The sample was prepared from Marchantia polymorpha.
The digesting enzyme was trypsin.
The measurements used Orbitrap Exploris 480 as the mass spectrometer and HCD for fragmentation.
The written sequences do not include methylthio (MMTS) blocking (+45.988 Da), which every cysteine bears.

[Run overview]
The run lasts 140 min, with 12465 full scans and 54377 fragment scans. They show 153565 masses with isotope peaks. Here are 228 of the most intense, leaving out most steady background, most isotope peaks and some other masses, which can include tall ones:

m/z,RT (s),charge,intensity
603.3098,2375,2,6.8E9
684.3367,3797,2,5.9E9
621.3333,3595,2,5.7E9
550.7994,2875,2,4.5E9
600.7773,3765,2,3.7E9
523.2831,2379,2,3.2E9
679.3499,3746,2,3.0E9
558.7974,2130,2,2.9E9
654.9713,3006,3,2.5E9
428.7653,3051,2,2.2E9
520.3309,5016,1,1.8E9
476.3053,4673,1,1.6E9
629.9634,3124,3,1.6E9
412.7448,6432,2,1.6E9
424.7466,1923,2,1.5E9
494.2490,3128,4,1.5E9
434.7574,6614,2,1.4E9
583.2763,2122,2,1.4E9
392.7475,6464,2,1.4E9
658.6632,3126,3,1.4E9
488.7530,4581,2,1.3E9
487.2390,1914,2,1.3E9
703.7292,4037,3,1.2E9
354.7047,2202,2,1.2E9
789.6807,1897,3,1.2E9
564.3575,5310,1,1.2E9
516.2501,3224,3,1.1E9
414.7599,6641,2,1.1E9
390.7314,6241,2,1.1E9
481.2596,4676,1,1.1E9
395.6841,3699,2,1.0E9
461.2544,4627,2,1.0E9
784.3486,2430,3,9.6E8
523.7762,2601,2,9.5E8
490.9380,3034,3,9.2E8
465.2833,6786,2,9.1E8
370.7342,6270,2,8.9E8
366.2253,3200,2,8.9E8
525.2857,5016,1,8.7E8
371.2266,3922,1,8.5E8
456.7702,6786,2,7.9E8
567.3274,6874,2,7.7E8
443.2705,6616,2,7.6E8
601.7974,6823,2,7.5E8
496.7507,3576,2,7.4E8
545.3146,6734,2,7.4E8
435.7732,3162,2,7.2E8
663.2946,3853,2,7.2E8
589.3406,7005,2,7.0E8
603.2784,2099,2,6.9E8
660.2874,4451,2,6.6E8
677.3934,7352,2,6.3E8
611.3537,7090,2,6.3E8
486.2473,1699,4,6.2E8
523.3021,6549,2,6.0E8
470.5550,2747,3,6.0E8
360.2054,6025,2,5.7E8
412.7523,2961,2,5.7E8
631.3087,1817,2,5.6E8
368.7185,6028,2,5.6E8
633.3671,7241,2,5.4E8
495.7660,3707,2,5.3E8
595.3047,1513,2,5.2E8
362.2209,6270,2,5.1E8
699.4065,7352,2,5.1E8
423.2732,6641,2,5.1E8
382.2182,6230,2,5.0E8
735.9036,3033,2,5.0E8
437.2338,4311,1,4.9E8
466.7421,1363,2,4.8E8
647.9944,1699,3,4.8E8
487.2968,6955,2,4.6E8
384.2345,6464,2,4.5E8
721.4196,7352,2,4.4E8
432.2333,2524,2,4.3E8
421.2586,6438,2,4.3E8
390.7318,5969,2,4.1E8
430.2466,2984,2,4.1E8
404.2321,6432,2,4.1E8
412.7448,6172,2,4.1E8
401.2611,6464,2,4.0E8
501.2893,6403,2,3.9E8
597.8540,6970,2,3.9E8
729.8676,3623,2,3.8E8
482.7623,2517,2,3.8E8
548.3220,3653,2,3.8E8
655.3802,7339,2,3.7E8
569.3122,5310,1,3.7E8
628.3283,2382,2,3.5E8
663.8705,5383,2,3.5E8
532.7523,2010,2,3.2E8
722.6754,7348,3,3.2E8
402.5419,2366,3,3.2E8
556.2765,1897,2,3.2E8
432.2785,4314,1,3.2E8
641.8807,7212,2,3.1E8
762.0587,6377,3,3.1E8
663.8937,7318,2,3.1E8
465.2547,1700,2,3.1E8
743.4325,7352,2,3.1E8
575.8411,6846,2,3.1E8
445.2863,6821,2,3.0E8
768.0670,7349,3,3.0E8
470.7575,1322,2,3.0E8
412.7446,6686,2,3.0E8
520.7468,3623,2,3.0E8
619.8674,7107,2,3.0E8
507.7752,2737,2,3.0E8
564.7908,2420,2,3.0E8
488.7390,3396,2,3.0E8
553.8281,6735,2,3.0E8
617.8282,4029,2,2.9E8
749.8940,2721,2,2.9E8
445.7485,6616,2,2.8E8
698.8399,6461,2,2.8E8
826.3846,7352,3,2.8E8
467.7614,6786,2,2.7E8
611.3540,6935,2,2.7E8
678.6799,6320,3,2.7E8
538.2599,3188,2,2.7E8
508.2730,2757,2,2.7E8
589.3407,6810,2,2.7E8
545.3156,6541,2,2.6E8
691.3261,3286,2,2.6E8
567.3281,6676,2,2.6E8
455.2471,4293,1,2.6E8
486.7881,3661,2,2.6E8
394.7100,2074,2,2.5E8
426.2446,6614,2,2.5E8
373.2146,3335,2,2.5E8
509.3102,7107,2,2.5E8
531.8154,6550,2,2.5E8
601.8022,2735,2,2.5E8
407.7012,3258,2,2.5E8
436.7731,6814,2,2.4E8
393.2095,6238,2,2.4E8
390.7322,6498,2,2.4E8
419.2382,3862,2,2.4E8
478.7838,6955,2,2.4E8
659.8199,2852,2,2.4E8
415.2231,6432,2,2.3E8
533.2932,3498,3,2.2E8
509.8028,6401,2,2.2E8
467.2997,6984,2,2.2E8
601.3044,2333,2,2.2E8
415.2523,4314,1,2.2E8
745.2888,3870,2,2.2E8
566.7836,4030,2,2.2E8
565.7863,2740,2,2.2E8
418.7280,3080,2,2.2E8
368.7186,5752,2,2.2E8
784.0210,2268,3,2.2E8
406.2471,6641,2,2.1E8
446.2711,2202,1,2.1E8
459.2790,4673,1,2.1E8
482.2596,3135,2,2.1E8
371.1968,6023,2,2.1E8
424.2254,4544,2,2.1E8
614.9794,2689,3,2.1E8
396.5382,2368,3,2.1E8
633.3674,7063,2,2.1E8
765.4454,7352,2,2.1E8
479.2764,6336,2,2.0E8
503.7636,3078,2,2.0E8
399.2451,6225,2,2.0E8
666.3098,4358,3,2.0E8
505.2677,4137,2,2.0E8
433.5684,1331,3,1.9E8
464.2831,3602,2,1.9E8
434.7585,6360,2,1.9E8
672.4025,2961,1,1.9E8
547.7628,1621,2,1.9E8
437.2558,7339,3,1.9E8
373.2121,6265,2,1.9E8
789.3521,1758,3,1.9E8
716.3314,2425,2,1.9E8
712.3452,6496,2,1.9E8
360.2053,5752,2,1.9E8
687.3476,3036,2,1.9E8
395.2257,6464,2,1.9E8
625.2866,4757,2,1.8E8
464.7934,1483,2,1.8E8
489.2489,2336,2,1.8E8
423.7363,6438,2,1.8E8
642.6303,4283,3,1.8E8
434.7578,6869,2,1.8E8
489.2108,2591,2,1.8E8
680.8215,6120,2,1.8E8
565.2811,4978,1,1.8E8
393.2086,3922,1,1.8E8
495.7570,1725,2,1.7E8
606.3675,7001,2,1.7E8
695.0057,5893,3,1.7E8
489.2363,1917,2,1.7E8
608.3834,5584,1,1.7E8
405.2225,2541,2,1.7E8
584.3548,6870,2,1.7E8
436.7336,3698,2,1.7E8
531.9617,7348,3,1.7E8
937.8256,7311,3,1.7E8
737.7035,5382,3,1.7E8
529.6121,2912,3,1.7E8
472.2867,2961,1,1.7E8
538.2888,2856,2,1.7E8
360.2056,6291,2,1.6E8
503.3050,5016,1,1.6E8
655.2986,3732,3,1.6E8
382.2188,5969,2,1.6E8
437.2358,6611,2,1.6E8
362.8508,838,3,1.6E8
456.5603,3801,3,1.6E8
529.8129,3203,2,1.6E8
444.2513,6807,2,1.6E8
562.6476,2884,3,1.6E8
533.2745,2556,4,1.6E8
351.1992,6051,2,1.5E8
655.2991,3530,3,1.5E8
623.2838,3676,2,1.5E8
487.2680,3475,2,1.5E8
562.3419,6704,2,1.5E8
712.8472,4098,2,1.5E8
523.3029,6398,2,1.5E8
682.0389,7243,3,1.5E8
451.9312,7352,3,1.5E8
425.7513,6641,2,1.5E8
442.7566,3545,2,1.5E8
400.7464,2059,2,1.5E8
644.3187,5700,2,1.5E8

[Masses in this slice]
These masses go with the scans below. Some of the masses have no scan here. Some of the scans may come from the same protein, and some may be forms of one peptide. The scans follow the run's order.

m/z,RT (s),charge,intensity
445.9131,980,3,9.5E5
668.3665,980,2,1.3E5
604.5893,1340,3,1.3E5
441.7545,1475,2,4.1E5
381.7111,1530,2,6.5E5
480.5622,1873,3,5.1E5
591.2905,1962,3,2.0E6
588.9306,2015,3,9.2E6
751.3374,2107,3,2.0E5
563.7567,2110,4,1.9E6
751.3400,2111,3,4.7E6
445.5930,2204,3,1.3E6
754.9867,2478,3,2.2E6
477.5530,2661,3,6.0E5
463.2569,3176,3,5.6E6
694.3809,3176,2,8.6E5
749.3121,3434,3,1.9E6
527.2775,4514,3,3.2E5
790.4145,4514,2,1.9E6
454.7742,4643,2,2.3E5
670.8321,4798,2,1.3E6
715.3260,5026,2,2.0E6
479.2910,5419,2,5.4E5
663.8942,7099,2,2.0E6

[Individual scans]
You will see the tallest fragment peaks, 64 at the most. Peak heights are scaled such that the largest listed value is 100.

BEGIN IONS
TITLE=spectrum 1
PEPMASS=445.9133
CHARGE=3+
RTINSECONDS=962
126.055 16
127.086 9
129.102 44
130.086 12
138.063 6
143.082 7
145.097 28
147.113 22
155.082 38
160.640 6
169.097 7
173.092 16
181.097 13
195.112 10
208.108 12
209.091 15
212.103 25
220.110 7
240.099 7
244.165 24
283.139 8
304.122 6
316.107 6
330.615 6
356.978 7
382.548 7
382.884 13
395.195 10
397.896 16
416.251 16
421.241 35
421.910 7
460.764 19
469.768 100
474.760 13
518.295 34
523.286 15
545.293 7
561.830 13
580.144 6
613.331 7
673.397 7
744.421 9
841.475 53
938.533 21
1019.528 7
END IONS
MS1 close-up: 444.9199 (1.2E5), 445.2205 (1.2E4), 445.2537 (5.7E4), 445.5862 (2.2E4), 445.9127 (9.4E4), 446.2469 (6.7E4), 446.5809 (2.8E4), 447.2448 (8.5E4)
Matched peaks:
- y(1), 147.113
- y(4), 416.251
- y(6), 673.397
- y(7), 744.421
- y(8), 841.475
- y(8)++, 421.241
- y(9), 938.533
- y(9)++, 469.768
- y(10)++, 518.295
- b(2), 173.092
- y(1)-H2O, 129.102
- y(1)-NH3, 130.086
- y(9)-H2O++, 460.764
- b(2)-H2O, 155.082
- b(3)-H2O, 283.139
- a(2), 145.097
- PA internal, 169.097
- PP internal, 195.112
- PPAE internal, 395.195
- PPAEK internal, 523.286
Suggested sequence: ATQPPPAEKPATK
Match probability: 0.99
Could also be: none in contention

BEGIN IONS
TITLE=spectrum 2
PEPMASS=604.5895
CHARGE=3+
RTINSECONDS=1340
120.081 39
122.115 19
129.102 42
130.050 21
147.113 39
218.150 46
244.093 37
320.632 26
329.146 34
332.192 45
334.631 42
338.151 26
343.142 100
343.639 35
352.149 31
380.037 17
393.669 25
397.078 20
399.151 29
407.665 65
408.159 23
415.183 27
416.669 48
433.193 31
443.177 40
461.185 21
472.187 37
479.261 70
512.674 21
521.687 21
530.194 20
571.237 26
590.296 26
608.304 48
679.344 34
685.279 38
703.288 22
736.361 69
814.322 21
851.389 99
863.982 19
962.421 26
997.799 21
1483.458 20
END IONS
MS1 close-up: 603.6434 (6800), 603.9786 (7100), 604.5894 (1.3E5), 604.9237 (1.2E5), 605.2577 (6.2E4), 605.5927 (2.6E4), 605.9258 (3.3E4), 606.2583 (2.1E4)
Matched peaks:
- y(1), 147.113
- y(2), 218.150
- y(3), 332.192
- y(4), 479.261
- y(5), 608.304
- y(6), 679.344
- y(7), 736.361
- y(8), 851.389
- b(4), 461.185
- b(6), 703.288
- b(6)++, 352.149
- b(7)++, 416.669
- y(1)-H2O, 129.102
- y(5)-H2O, 590.296
- y(9)-H2O, 962.421
- b(4)-H2O, 443.177
- b(5)-H2O, 571.237
- b(6)-H2O, 685.279
- b(6)-H2O++, 343.142
- b(6)-NH3++, 343.639
- b(7)-H2O, 814.322
- b(7)-H2O++, 407.665
- b(7)-NH3++, 408.159
- b(8)-H2O++, 472.187
- b(9)-NH3++, 530.194
- a(4), 433.193
- NE internal, 244.093
- immonium F, 120.081
Suggested sequence: EGHHQNEEDGAEFNAK
Match probability: 0.99
Could also be: none in contention

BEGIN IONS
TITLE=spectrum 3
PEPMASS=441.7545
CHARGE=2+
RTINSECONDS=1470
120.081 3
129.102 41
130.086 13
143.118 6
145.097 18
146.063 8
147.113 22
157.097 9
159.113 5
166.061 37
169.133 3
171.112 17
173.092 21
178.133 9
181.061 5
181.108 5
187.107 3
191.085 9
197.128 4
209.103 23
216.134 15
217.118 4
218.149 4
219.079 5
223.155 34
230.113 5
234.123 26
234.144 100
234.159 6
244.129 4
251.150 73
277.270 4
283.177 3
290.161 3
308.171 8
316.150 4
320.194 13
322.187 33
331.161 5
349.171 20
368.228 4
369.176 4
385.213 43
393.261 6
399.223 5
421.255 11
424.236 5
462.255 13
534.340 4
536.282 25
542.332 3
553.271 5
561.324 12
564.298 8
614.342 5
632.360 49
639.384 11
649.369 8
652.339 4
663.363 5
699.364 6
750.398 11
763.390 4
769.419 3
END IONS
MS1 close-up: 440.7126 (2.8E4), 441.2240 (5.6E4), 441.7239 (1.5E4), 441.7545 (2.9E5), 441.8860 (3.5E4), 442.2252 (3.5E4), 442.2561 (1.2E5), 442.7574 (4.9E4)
Matched peaks:
- y(1), 147.113
- y(2), 234.144
- y(3), 349.171
- y(4), 462.255
- y(5), 561.324
- y(6), 632.360
- y(7), 769.419
- y(7)++, 385.213
- b(2), 251.150
- b(3), 322.187
- b(4), 421.255
- b(5), 534.340
- b(6), 649.369
- y(1)-H2O, 129.102
- y(1)-NH3, 130.086
- y(2)-H2O, 216.134
- y(2)-NH3, 217.118
- y(3)-H2O, 331.161
- y(6)-NH3++, 308.171
- a(2), 223.155
- a(4), 393.261
- AV-CO internal, 143.118
- AV internal, 171.112
- HA-CO internal, 181.108
- HA internal, 209.103
- IDS internal, 316.150
- AVID internal, 399.223
Suggested sequence: LHAVIDSK
Match probability: 0.99
Could also be: none in contention

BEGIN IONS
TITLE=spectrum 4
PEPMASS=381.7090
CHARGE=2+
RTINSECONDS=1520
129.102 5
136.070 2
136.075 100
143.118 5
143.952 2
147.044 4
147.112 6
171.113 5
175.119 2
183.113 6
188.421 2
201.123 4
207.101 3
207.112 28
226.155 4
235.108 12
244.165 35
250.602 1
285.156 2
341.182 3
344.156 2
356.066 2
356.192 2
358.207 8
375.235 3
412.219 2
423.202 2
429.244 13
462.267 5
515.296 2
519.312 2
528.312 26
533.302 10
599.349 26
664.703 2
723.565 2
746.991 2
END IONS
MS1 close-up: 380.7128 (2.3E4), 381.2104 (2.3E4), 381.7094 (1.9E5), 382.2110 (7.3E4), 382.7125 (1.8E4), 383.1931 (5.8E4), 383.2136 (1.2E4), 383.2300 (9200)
Matched peaks:
- y(1), 147.112
- y(2), 244.165
- y(3), 358.207
- y(4), 429.244
- y(5), 528.312
- y(6), 599.349
- b(2), 235.108
- y(1)-H2O, 129.102
- y(2)-H2O, 226.155
- y(3)-NH3, 341.182
- y(4)-NH3, 412.219
- a(2), 207.112
- AV-CO internal, 143.118
- AV internal, 171.113
- VAN internal, 285.156
- AVAN internal, 356.192
- immonium Y, 136.075
Suggested sequence: YAVANPK
Match probability: 0.99
Could also be: none in contention

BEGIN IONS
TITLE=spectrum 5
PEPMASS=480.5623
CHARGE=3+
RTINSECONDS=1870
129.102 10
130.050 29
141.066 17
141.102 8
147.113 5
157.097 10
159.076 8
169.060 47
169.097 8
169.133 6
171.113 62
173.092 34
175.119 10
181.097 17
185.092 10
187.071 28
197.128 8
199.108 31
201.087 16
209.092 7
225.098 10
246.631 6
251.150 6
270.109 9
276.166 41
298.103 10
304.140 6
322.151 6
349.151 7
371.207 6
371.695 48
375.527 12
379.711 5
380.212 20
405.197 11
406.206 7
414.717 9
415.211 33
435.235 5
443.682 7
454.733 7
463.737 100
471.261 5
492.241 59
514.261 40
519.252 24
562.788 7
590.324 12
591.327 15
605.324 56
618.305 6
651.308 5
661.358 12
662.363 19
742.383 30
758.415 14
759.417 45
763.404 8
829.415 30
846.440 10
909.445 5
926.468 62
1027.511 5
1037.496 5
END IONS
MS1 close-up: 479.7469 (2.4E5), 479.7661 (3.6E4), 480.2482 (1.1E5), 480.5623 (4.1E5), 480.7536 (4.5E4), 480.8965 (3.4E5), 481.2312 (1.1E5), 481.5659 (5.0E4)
Matched peaks:
- y(1), 175.119
- y(2), 276.166
- y(4), 492.241
- y(5), 605.324
- y(6), 742.383
- y(6)++, 371.695
- y(7), 829.415
- y(7)++, 415.211
- y(8), 926.468
- y(8)++, 463.737
- y(9), 1027.511
- y(9)++, 514.261
- y(10)++, 562.788
- y(10)+++, 375.527
- b(2), 187.071
- y(7)-H2O++, 406.206
- y(8)-NH3, 909.445
- y(8)-H2O++, 454.733
- y(11)-H2O++, 618.305
- b(2)-H2O, 169.060
- b(3)-H2O, 298.103
- a(2), 159.076
- PS-CO internal, 157.097
- PT-CO internal, 171.113
- PT-H2O internal, 181.097
- PS internal, 185.092
- PT internal, 199.108
- SH internal, 225.098
- HL internal, 251.150
- PSH-H2O internal, 304.140
- PSH internal, 322.151
- PSHL internal, 435.235
- PSHLSE internal, 651.308
Suggested sequence: EGEPTPSHLSETR
Match probability: 0.99
Could also be: none in contention

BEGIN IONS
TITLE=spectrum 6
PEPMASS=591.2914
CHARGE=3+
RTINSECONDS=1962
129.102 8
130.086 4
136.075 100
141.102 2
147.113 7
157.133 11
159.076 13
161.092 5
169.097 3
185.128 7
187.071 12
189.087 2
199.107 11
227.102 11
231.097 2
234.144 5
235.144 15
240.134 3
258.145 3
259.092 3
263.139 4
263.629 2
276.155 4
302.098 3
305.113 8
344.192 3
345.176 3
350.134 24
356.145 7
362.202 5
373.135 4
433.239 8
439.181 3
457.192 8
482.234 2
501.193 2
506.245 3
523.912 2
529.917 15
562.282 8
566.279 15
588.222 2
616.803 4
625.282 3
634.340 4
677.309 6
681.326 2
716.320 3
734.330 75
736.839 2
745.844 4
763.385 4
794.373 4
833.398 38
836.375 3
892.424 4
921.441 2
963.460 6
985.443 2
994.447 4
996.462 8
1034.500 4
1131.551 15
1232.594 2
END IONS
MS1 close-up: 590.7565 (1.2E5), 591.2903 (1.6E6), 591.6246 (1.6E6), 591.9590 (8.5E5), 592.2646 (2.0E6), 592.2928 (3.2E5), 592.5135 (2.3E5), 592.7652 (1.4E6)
Matched peaks:
- y(1), 147.113
- y(2), 276.155
- y(4), 506.245
- y(5), 634.340
- y(6), 763.385
- y(7), 892.424
- y(8), 963.460
- y(8)++, 482.234
- y(9), 1034.500
- y(10), 1131.551
- y(10)++, 566.279
- y(11), 1232.594
- y(11)++, 616.803
- y(12)++, 681.326
- y(13)++, 745.844
- y(14)++, 794.373
- y(14)+++, 529.917
- b(2), 185.128
- y(1)-H2O, 129.102
- y(1)-NH3, 130.086
- y(2)-H2O, 258.145
- y(13)-H2O++, 736.839
- a(2), 157.133
Suggested sequence: IAPEETPAAEEKTEEK
Match probability: 0.99
Could also be: none in contention
Further peaks fit a co-eluting peptide: DAYVGDEAQSK, 2+, precursor 591.77. Ions: b(2) 187.071, y(2) 234.144, b(3) 350.134, y(3) 362.202, y(4) 433.239, y(5) 562.282, y(6) 677.309, y(7) 734.330, y(8) 833.398, y(9) 996.462

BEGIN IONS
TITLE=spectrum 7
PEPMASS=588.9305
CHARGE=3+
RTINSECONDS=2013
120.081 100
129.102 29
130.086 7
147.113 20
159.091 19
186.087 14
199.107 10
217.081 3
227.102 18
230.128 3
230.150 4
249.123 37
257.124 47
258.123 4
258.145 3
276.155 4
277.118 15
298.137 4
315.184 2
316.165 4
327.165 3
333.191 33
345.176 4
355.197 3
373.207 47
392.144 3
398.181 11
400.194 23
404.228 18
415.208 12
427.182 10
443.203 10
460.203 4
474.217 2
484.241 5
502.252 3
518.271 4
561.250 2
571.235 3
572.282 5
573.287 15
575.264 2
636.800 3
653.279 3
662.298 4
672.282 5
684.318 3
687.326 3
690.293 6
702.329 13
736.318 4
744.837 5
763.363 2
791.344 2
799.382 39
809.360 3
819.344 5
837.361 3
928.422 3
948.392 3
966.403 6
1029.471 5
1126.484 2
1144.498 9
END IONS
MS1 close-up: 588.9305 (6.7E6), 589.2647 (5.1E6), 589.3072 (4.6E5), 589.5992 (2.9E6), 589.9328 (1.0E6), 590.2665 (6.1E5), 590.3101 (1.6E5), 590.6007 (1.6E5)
Matched peaks:
- y(1), 147.113
- y(2), 276.155
- y(3), 373.207
- y(4), 502.252
- y(5), 573.287
- y(6), 702.329
- y(7), 799.382
- y(7)++, 400.194
- y(8), 928.422
- y(9), 1029.471
- y(10), 1144.498
- y(11)++, 636.800
- y(12)++, 687.326
- y(13)++, 744.837
- y(14)++, 809.360
- b(2), 277.118
- b(3), 392.144
- b(6), 736.318
- b(7), 837.361
- b(8), 966.403
- y(1)-H2O, 129.102
- y(1)-NH3, 130.086
- y(2)-H2O, 258.145
- y(3)-H2O, 355.197
- y(4)-H2O, 484.241
- y(6)-H2O, 684.318
- y(10)-H2O, 1126.484
- b(7)-H2O, 819.344
- b(8)-H2O, 948.392
- a(2), 249.123
- EP-CO internal, 199.107
- DT internal, 217.081
- EP internal, 227.102
- TK internal, 230.150
- PEA internal, 298.137
- DTK-H2O internal, 327.165
- DTK internal, 345.176
- EPEA internal, 427.182
- DTKD internal, 460.203
- EDTK internal, 474.217
- PEAEPE internal, 653.279
- immonium F, 120.081
Suggested sequence: FEDTKDTEPEAEPEK
Match probability: 0.99
Could also be: none in contention

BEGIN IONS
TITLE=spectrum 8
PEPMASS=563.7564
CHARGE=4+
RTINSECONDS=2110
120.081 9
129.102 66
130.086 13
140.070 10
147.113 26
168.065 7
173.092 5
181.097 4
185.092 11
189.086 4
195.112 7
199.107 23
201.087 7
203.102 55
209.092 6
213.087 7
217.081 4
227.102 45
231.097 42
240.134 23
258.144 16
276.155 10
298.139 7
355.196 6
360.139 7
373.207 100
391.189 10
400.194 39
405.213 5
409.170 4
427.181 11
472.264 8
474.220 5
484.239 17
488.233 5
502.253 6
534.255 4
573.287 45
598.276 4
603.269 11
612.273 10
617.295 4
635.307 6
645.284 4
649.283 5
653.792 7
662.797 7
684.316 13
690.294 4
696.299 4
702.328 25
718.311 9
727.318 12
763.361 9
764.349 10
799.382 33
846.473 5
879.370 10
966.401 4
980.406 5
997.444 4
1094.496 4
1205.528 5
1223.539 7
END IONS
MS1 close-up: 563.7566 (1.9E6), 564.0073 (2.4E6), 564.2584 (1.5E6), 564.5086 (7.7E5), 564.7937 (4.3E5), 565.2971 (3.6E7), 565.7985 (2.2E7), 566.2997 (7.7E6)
Relative to scan 7, the neutral mass is about 487.23 Da heavier. Recurring here: that scan's y(1), y(2), y(3), y(4), y(5), y(6), y(7) and y(7)++. Moved by the same mass: scan 7's b(2) to 764.349 (b(6) here), b(3) to 879.370 (b(7) here), b(6) to 1223.539 (b(10) here).
Matched peaks:
- y(1), 147.113
- y(2), 276.155
- y(3), 373.207
- y(4), 502.253
- y(5), 573.287
- y(6), 702.328
- y(7), 799.382
- y(7)++, 400.194
- b(2), 231.097
- b(3), 360.139
- b(4), 488.233
- b(5), 635.307
- b(6), 764.349
- b(7), 879.370
- b(10), 1223.539
- b(10)++, 612.273
- b(11)++, 662.797
- b(12)++, 727.318
- y(1)-H2O, 129.102
- y(1)-NH3, 130.086
- y(2)-H2O, 258.144
- y(3)-H2O, 355.196
- y(4)-H2O, 484.239
- y(6)-H2O, 684.316
- y(7)-H2O++, 391.189
- b(2)-H2O, 213.087
- b(5)-H2O, 617.295
- b(10)-H2O, 1205.528
- b(10)-H2O++, 603.269
- b(11)-H2O++, 653.792
- b(12)-H2O++, 718.311
- a(2), 203.102
- EA-CO internal, 173.092
- DT-CO internal, 189.086
- EP-CO internal, 199.107
- EA internal, 201.087
- EP-H2O internal, 209.092
- DT internal, 217.081
- EP internal, 227.102
- PEA internal, 298.139
- EKF internal, 405.213
- EPEA internal, 427.181
- EDTK internal, 474.220
- EEKF internal, 534.255
- immonium F, 120.081
Suggested sequence: TEEKFEDTKDTEPEAEPEK
Match probability: 0.99
Could also be: none in contention

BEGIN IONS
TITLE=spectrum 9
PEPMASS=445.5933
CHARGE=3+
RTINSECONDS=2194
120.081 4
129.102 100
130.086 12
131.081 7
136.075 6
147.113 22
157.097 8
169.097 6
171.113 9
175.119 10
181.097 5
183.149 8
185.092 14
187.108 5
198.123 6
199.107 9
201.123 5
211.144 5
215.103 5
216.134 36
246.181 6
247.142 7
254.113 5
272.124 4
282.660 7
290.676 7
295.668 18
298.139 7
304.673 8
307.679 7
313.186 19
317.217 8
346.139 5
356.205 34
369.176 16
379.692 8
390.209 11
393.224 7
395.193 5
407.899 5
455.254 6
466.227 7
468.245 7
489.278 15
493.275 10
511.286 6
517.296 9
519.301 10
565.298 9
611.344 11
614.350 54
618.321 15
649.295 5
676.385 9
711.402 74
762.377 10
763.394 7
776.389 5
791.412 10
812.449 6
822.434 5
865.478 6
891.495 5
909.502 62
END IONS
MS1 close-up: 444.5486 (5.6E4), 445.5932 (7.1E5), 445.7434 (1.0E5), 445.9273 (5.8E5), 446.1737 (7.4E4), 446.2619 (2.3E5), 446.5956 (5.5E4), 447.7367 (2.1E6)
Matched peaks:
- y(1), 147.113
- y(2), 246.181
- y(3), 317.217
- y(5), 517.296
- y(6), 614.350
- y(6)++, 307.679
- y(7), 711.402
- y(7)++, 356.205
- y(8), 812.449
- y(9), 909.502
- y(9)++, 455.254
- y(10)++, 519.301
- y(12)++, 611.344
- y(12)+++, 407.899
- b(2), 211.144
- y(1)-H2O, 129.102
- y(1)-NH3, 130.086
- y(9)-H2O, 891.495
- a(2), 183.149
- PS-CO internal, 157.097
- PA internal, 169.097
- AV internal, 171.113
- PT-H2O internal, 181.097
- PS internal, 185.092
- SK-H2O internal, 198.123
- PT internal, 199.107
- SK internal, 216.134
- AEA-H2O internal, 254.113
- AEA internal, 272.124
- PAE internal, 298.139
- PSK internal, 313.186
- PAEA internal, 369.176
- PPAE internal, 395.193
- PPAEA internal, 466.227
- PAEAV internal, 468.245
- PSKPT internal, 511.286
- PPAEAV internal, 565.298
Suggested sequence: LPSKPTPPAEAVK
Match probability: 0.99
Could also be: none in contention

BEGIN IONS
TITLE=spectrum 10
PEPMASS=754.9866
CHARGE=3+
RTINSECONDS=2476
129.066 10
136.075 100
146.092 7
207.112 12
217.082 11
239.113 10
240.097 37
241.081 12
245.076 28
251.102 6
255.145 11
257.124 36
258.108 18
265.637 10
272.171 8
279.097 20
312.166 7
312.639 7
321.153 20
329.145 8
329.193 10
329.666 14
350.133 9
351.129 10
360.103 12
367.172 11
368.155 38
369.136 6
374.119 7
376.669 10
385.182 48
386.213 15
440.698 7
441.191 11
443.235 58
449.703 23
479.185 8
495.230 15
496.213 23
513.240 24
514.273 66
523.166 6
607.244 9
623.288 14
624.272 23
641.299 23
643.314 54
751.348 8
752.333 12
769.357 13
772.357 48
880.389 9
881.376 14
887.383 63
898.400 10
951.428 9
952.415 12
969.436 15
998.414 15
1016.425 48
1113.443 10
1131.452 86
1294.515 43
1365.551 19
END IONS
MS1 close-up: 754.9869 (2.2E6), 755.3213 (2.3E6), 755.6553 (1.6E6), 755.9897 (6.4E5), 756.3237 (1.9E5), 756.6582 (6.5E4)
Matched peaks:
- y(2), 272.171
- y(3), 329.193
- y(4), 386.213
- y(5), 443.235
- y(6), 514.273
- y(7), 643.314
- y(8), 772.357
- y(9), 887.383
- y(10), 1016.425
- y(11), 1131.452
- y(12), 1294.515
- y(13), 1365.551
- b(2), 257.124
- b(3), 385.182
- b(4), 513.240
- b(5), 641.299
- b(6), 769.357
- b(7), 898.400
- b(8), 969.436
- y(2)-NH3, 255.145
- y(3)-NH3, 312.166
- y(10)-H2O, 998.414
- y(11)-H2O, 1113.443
- b(2)-H2O, 239.113
- b(2)-NH3, 240.097
- b(3)-H2O, 367.172
- b(3)-NH3, 368.155
- b(4)-H2O, 495.230
- b(4)-NH3, 496.213
- b(5)-H2O, 623.288
- b(5)-NH3, 624.272
- b(6)-H2O, 751.348
- b(6)-NH3, 752.333
- b(7)-H2O, 880.389
- b(7)-NH3, 881.376
- b(8)-H2O, 951.428
- b(8)-NH3, 952.415
- AG internal, 129.066
- DE-CO internal, 217.082
- DE internal, 245.076
- YD-CO internal, 251.102
- QE internal, 258.108
- YD internal, 279.097
- QEA internal, 329.145
- AYD internal, 350.133
- DED internal, 360.103
- EDE internal, 374.119
- YDED internal, 523.166
- immonium Y, 136.075
Suggested sequence: QQQQQQEAYDEDEEAGGGPR
Match probability: 0.99
Could also be: none in contention

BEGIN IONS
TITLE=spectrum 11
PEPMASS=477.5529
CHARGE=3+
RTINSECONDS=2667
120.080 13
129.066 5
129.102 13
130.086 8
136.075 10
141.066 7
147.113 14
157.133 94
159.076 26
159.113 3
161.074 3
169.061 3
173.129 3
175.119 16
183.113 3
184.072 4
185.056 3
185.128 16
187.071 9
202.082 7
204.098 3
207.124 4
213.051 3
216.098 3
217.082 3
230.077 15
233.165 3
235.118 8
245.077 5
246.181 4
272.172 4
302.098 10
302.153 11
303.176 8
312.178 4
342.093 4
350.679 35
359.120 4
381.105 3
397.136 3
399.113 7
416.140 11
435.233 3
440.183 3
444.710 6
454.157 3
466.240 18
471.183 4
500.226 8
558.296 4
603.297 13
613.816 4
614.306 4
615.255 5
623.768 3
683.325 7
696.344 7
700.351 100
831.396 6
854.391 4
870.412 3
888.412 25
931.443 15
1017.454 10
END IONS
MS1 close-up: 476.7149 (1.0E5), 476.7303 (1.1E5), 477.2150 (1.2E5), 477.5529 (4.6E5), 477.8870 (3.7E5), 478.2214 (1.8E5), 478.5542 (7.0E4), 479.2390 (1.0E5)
Matched peaks:
- y(1), 175.119
- y(2), 303.176
- y(3), 466.240
- y(4), 603.297
- y(4)++, 302.153
- y(5), 700.351
- y(5)++, 350.679
- y(6), 831.396
- y(7), 888.412
- y(7)++, 444.710
- y(8), 1017.454
- y(10)++, 623.768
- b(2), 185.128
- y(5)-NH3, 683.325
- y(8)-H2O++, 500.226
- y(10)-NH3++, 615.255
- a(2), 157.133
- EG-CO internal, 159.076
- EG-H2O internal, 169.061
- EG internal, 187.071
- ND-CO internal, 202.082
- PH-CO internal, 207.124
- DE-CO internal, 217.082
- ND internal, 230.077
- PH internal, 235.118
- DE internal, 245.077
- DEG internal, 302.098
- NDE internal, 359.120
- NDEG internal, 416.140
- immonium Y, 136.075
Suggested sequence: AINDEGMPHYQR
Match probability: 0.99
Could also be: none in contention

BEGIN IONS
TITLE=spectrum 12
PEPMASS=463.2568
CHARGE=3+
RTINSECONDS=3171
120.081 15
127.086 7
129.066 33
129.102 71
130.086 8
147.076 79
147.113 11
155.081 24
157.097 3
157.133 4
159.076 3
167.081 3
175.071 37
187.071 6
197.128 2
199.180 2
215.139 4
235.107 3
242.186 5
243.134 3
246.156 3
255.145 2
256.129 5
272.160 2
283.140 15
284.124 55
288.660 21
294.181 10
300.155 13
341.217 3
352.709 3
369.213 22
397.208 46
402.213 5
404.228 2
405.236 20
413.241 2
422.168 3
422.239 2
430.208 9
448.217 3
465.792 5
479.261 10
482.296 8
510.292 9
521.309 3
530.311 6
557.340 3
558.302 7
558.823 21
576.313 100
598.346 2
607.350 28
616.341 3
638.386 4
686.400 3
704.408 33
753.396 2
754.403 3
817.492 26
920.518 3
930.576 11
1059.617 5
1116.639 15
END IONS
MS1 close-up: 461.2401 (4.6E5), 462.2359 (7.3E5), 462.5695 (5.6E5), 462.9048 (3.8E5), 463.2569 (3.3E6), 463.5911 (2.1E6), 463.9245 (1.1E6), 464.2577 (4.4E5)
Matched peaks:
- y(1), 147.113
- y(2), 294.181
- y(3), 422.239
- y(4), 479.261
- y(5), 576.313
- y(5)++, 288.660
- y(6), 704.408
- y(6)++, 352.709
- y(7), 817.492
- y(8), 930.576
- y(8)++, 465.792
- y(9), 1059.617
- y(9)++, 530.311
- y(10), 1116.639
- y(10)++, 558.823
- y(11)++, 607.350
- y(11)+++, 405.236
- b(2), 175.071
- y(1)-H2O, 129.102
- y(1)-NH3, 130.086
- y(3)-H2O, 404.228
- y(9)-H2O++, 521.309
- y(11)-H2O++, 598.346
- a(2), 147.076
- PG-CO internal, 127.086
- PG internal, 155.081
- GE-CO internal, 159.076
- GE internal, 187.071
- EI-CO internal, 215.139
- IK internal, 242.186
- EI internal, 243.134
- PGQ internal, 283.140
- PGE internal, 284.124
- GEI internal, 300.155
- PGEI internal, 397.208
- GEII internal, 413.241
- PGQF internal, 430.208
- PGEII internal, 510.292
- PGEIIK internal, 638.386
- immonium F, 120.081
Suggested sequence: SSPGEIIKPGQFK
Match probability: 0.99
Could also be: none in contention

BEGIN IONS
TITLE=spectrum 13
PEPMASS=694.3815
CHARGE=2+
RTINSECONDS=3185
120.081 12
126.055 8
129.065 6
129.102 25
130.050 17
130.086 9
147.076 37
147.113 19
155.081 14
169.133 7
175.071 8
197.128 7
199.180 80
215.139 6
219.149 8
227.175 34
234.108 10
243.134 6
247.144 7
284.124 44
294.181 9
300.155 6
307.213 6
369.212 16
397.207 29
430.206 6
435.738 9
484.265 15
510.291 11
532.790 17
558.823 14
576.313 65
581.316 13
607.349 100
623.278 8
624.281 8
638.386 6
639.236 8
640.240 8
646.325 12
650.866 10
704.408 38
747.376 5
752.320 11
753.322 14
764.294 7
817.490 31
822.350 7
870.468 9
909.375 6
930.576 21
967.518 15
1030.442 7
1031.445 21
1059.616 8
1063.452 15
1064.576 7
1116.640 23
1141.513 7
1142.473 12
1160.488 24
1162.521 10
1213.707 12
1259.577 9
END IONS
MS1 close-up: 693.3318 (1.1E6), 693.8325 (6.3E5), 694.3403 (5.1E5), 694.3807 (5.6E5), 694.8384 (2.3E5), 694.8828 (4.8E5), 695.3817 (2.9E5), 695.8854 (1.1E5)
The same neutral mass as scan 12, at another charge and at about the same time. Recurring here: that scan's y(5), y(6), y(7), y(8), y(9), y(10), y(10)++ and y(11)++.
Matched peaks:
- y(1), 147.113
- y(2), 294.181
- y(5), 576.313
- y(6), 704.408
- y(7), 817.490
- y(8), 930.576
- y(9), 1059.616
- y(10), 1116.640
- y(10)++, 558.823
- y(11)++, 607.349
- y(12)++, 650.866
- b(2), 175.071
- y(1)-H2O, 129.102
- y(1)-NH3, 130.086
- a(2), 147.076
- PGE internal, 284.124
- GEI internal, 300.155
- PGEI internal, 397.207
- PGQF internal, 430.206
- PGEII internal, 510.291
- PGEIIK internal, 638.386
- immonium F, 120.081
Suggested sequence: SSPGEIIKPGQFK
Match probability: 0.99
Could also be: none in contention

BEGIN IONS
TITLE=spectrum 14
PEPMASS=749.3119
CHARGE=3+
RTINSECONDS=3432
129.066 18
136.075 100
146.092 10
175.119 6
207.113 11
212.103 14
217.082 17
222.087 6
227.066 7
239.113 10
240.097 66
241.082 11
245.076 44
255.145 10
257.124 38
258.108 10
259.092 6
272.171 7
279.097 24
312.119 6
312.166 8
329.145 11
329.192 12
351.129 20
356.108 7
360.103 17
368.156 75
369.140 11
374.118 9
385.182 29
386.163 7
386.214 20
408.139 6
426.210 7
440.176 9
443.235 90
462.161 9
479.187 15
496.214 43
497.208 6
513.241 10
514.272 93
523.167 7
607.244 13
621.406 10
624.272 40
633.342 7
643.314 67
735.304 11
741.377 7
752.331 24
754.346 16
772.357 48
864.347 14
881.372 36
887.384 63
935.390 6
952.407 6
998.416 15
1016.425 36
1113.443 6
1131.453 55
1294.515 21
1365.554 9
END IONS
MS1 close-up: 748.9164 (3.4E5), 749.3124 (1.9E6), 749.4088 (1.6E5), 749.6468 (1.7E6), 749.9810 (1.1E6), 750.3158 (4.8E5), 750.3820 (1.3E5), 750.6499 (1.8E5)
Compared with scan 10, this peptide measures about 17.02 Da lighter. Recurring here: scan 10's y(6), y(7), y(8), y(9), y(10), y(11), y(12) and y(13). Shifted by that mass: scan 10's b(2) to 240.097, b(3) to 368.156, b(4) to 496.214, b(5) to 624.272, b(6) to 752.331.
Matched peaks:
- y(1), 175.119
- y(2), 272.171
- y(3), 329.192
- y(4), 386.214
- y(5), 443.235
- y(6), 514.272
- y(7), 643.314
- y(8), 772.357
- y(9), 887.384
- y(10), 1016.425
- y(11), 1131.453
- y(12), 1294.515
- y(13), 1365.554
- b(2), 240.097
- b(3), 368.156
- b(4), 496.214
- b(5), 624.272
- b(6), 752.331
- b(7), 881.372
- b(8), 952.407
- y(2)-NH3, 255.145
- y(3)-NH3, 312.166
- y(5)-NH3, 426.210
- y(8)-H2O, 754.346
- y(10)-H2O, 998.416
- y(11)-H2O, 1113.443
- b(2)-H2O, 222.087
- b(3)-NH3, 351.129
- b(4)-NH3, 479.187
- b(5)-NH3, 607.244
- b(6)-NH3, 735.304
- b(7)-NH3, 864.347
- b(8)-NH3, 935.390
- a(2), 212.103
- AG internal, 129.066
- DE-CO internal, 217.082
- DE-H2O internal, 227.066
- EE-H2O internal, 241.082
- DE internal, 245.076
- QQ internal, 257.124
- QE internal, 258.108
- EE internal, 259.092
- YD internal, 279.097
- QEA internal, 329.145
- EDE-H2O internal, 356.108
- DED internal, 360.103
- EDE internal, 374.118
- QQQ internal, 385.182
- QQE internal, 386.163
- YDE internal, 408.139
- QQQQ internal, 513.241
- YDED internal, 523.167
- immonium Y, 136.075
Suggested sequence: (pyro)-QQQQQQEAYDEDEEAGGGPR
Match probability: 0.99
Could also be: none in contention

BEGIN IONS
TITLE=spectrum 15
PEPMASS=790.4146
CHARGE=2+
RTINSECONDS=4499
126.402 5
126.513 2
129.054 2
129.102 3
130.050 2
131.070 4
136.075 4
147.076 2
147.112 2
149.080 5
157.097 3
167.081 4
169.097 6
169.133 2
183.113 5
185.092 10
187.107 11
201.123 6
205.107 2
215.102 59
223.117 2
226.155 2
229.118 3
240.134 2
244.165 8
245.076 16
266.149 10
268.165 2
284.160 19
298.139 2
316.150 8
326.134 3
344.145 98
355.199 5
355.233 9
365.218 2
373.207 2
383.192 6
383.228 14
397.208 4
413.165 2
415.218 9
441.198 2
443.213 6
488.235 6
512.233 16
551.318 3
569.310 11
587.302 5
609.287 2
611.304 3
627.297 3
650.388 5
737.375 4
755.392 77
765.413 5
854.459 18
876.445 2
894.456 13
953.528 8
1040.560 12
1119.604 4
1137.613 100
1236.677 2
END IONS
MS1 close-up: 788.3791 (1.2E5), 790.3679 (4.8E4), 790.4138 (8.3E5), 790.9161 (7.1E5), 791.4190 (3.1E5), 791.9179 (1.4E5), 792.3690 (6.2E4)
Matched peaks:
- y(1), 147.112
- y(2), 244.165
- y(3), 373.207
- y(4), 488.235
- y(5), 587.302
- y(7), 755.392
- y(8), 854.459
- y(9), 953.528
- y(10), 1040.560
- y(11), 1137.613
- y(11)++, 569.310
- y(12), 1236.677
- b(2), 215.102
- b(3), 344.145
- b(4), 443.213
- b(6), 627.297
- y(1)-H2O, 129.102
- y(2)-H2O, 226.155
- y(3)-H2O, 355.199
- y(7)-H2O, 737.375
- y(11)-H2O, 1119.604
- b(3)-H2O, 326.134
- b(6)-H2O, 609.287
- a(2), 187.107
- a(3), 316.150
- a(4), 415.218
- PS-CO internal, 157.097
- PS-H2O internal, 167.081
- PA internal, 169.097
- PS internal, 185.092
- EV-CO internal, 201.123
- EV internal, 229.118
- DE internal, 245.076
- VPS-H2O internal, 266.149
- VPA internal, 268.165
- VPS internal, 284.160
- PAVD internal, 383.192
- VPSV internal, 383.228
- DEVP internal, 441.198
- PAVDE internal, 512.233
- PSVVPA internal, 551.318
Suggested sequence: VDEVPSVVPAVDEPK
Match probability: 0.99
Could also be: none in contention

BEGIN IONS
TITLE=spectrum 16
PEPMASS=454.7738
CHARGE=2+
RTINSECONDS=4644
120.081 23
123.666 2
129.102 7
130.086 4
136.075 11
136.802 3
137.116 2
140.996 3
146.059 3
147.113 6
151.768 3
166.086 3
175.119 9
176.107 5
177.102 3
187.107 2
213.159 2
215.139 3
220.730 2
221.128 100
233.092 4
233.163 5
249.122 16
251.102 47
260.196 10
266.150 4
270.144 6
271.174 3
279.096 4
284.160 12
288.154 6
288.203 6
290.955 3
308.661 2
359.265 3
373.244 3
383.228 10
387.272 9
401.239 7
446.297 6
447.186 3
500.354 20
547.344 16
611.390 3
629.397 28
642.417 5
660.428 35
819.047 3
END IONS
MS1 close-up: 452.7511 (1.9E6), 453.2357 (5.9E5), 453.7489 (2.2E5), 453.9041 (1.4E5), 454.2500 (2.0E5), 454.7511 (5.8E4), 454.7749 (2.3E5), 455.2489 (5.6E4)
Matched peaks:
- y(1), 147.113
- y(2), 260.196
- y(3), 359.265
- y(4), 446.297
- y(5), 547.344
- y(6), 660.428
- b(2), 249.122
- y(1)-H2O, 129.102
- y(1)-NH3, 130.086
- y(4)-NH3++, 215.139
- y(6)-H2O, 642.417
- a(2), 221.128
- SV internal, 187.107
- VI internal, 213.159
- TSV-H2O internal, 270.144
- TSV internal, 288.154
- LTSV internal, 401.239
- immonium F, 120.081
Suggested sequence: TFLTSVIK
Match probability: 0.99
Could also be: none in contention

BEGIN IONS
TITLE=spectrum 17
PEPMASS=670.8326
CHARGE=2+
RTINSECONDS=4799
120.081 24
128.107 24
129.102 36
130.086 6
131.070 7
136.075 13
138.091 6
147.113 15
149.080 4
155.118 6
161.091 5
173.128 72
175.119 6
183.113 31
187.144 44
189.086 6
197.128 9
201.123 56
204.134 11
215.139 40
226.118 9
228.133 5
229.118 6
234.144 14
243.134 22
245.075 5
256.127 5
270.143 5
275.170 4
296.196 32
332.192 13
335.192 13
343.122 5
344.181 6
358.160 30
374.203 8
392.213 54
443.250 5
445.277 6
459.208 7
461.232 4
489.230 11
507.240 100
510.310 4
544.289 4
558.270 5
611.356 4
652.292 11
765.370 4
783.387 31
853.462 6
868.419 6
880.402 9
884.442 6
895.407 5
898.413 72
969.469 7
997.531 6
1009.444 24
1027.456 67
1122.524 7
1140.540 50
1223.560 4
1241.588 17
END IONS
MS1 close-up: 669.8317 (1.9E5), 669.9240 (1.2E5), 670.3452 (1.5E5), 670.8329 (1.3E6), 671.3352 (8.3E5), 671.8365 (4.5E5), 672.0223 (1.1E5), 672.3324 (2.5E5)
Matched peaks:
- y(1), 147.113
- y(2), 234.144
- y(3), 335.192
- y(4), 392.213
- y(5), 507.240
- y(7), 783.387
- y(8), 898.413
- y(9), 1027.456
- y(10), 1140.540
- y(11), 1241.588
- b(2), 201.123
- b(4), 443.250
- b(5), 558.270
- y(1)-H2O, 129.102
- y(1)-NH3, 130.086
- y(4)-H2O, 374.203
- y(5)-H2O, 489.230
- y(6)-H2O, 652.292
- y(7)-H2O, 765.370
- y(8)-H2O, 880.402
- y(9)-H2O, 1009.444
- y(10)-H2O, 1122.524
- b(2)-H2O, 183.113
- b(3)-H2O, 296.196
- a(2), 173.128
- TS-CO internal, 161.091
- TL-CO internal, 187.144
- TS internal, 189.086
- TL-H2O internal, 197.128
- TL internal, 215.139
- DL internal, 229.118
- LE internal, 243.134
- ED internal, 245.075
- TLE internal, 344.181
- LED internal, 358.160
- TLED internal, 459.208
- immonium Y, 136.075
Suggested sequence: VTLEDLYN(deam)GTSK
Match probability: 0.99
Could also be: none in contention

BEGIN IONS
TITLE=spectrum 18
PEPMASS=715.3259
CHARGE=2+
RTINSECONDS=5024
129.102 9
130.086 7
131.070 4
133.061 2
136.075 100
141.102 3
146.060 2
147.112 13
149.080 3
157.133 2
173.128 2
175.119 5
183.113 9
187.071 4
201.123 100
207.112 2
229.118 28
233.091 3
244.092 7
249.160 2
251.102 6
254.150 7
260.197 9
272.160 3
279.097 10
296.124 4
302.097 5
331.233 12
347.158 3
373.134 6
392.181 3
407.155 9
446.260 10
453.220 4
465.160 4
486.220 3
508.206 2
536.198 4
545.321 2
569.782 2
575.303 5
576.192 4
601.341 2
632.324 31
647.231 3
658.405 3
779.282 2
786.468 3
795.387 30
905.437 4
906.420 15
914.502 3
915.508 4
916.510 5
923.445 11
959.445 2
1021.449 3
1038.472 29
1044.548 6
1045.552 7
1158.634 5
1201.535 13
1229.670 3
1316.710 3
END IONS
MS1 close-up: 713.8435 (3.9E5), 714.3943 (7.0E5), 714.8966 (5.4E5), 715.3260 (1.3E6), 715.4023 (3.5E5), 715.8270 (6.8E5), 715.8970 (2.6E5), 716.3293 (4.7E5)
Matched peaks:
- y(1), 147.112
- y(2), 260.197
- y(3), 331.233
- y(4), 446.260
- y(5), 575.303
- y(6), 632.324
- y(7), 795.387
- y(8), 923.445
- y(9), 1038.472
- y(10), 1201.535
- b(2), 229.118
- b(3), 392.181
- y(1)-H2O, 129.102
- y(1)-NH3, 130.086
- y(8)-H2O, 905.437
- y(8)-NH3, 906.420
- y(8)-H2O++, 453.220
- y(9)-NH3, 1021.449
- a(2), 201.123
- GE internal, 187.071
- DQ internal, 244.092
- YD-CO internal, 251.102
- YD internal, 279.097
- GED internal, 302.097
- GEDA internal, 373.134
- YDQ internal, 407.155
- YGED internal, 465.160
- immonium Y, 136.075
Suggested sequence: DLYDQYGEDALK
Match probability: 0.99
Could also be: none in contention

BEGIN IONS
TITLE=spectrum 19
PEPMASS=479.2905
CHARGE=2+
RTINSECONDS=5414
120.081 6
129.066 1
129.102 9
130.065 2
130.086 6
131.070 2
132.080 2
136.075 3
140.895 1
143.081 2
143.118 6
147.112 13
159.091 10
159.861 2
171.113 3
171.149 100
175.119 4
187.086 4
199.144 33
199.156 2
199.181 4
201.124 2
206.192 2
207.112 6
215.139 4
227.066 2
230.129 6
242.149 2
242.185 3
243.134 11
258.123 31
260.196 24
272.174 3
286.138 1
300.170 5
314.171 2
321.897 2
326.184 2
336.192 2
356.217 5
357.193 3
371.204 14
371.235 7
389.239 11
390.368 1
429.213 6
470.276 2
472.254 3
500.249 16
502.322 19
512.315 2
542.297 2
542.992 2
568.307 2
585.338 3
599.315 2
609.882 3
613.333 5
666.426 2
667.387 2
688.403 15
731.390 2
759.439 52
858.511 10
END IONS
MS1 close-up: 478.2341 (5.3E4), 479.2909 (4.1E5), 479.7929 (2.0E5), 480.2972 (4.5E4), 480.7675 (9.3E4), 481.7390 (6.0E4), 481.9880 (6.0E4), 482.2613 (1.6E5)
Matched peaks:
- y(1), 147.112
- y(2), 260.196
- y(3), 389.239
- y(4), 502.322
- y(5), 688.403
- y(6), 759.439
- y(7), 858.511
- b(2), 199.144
- y(1)-H2O, 129.102
- y(1)-NH3, 130.086
- y(5)-NH3++, 336.192
- a(2), 171.149
- a(3), 242.185
- VA-CO internal, 143.118
- VA internal, 171.113
- LE-CO internal, 215.139
- AW-CO internal, 230.129
- LE internal, 243.134
- AW internal, 258.123
- WL-CO internal, 272.174
- WL internal, 300.170
- LEL internal, 356.217
- VAW internal, 357.193
- AWL internal, 371.204
- WLE internal, 429.213
- VAWL internal, 470.276
- AWLE internal, 500.249
- WLEL internal, 542.297
- immonium W, 159.091
Suggested sequence: VVAWLELK
Match probability: 0.99
Could also be: none in contention

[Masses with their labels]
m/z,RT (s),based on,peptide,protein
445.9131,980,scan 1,ATQPPPAEKPATK,Hyaluronan/mRNA-binding protein domain-containing protein (A0AAF6B6A8)
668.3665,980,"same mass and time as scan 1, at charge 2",ATQPPPAEKPATK,Hyaluronan/mRNA-binding protein domain-containing protein (A0AAF6B6A8)
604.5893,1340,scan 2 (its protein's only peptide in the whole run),EGHHQNEEDGAEFNAK,Uncharacterized protein (A0A176VCZ5) (rests on one peptide)
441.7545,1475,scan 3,LHAVIDSK,Enoyl reductase (ER) domain-containing protein (A0A176VGW6)
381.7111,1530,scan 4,YAVANPK,Enoyl reductase (ER) domain-containing protein (A0A176VGW6)
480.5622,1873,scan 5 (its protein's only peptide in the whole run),EGEPTPSHLSETR,ATP-dependent RNA helicase (A0AAF6BX69) (rests on one peptide)
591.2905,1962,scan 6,IAPEETPAAEEKTEEK,Uncharacterized protein (A0A176W0X1)
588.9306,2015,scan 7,FEDTKDTEPEAEPEK,Uncharacterized protein (A0A176W0X1)
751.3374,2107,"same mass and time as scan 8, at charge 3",TEEKFEDTKDTEPEAEPEK,Uncharacterized protein (A0A176W0X1)
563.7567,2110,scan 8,TEEKFEDTKDTEPEAEPEK,Uncharacterized protein (A0A176W0X1)
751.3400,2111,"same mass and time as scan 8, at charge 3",TEEKFEDTKDTEPEAEPEK,Uncharacterized protein (A0A176W0X1)
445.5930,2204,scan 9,LPSKPTPPAEAVK,Hyaluronan/mRNA-binding protein domain-containing protein (A0AAF6B6A8)
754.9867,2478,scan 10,QQQQQQEAYDEDEEAGGGPR,Uncharacterized protein (A0AAF6BDF6)
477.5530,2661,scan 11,AINDEGMPHYQR,Uncharacterized protein (A0AAF6BDF6)
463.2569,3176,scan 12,SSPGEIIKPGQFK,Uncharacterized protein (A0AAF6BDF6)
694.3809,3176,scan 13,SSPGEIIKPGQFK,Uncharacterized protein (A0AAF6BDF6)
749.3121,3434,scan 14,(pyro)-QQQQQQEAYDEDEEAGGGPR,Uncharacterized protein (A0AAF6BDF6)
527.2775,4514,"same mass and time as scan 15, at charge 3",VDEVPSVVPAVDEPK,Uncharacterized protein (A0A176W0X1)
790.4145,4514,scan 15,VDEVPSVVPAVDEPK,Uncharacterized protein (A0A176W0X1)
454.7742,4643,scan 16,TFLTSVIK,Enoyl reductase (ER) domain-containing protein (A0A176VGW6)
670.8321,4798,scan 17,VTLEDLYN(deam)GTSK,Uncharacterized protein (A0AAF6BDF6)
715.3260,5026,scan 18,DLYDQYGEDALK,Uncharacterized protein (A0AAF6BDF6)
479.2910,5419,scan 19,VVAWLELK,Enoyl reductase (ER) domain-containing protein (A0A176VGW6)
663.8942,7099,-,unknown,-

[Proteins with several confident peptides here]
- Scans 1 and 9: 2 peptides of Hyaluronan/mRNA-binding protein domain-containing protein (Mp_4g04410, A0AAF6B6A8). These scans cover residues 25-37 and 52-64 of its 419 residues.
- Scans 3, 4, 16 and 19: 4 peptides of Enoyl reductase (ER) domain-containing protein (AXG93_3818s1420, A0A176VGW6). These scans cover residues 268-275, 283-289, 430-437 and 470-477 of its 506 residues.
- Scans 6, 7, 8 and 15: 4 peptides of Uncharacterized protein (AXG93_3751s1060, A0A176W0X1). These scans cover residues 6-20 and 32-62 of its 120 residues.
- Scans 10, 11, 12, 13, 14, 17 and 18: 5 peptides of Uncharacterized protein (Mp_5g00390, A0AAF6BDF6). These scans cover residues 68-79, 129-140, 305-329 and 396-415 of its 421 residues.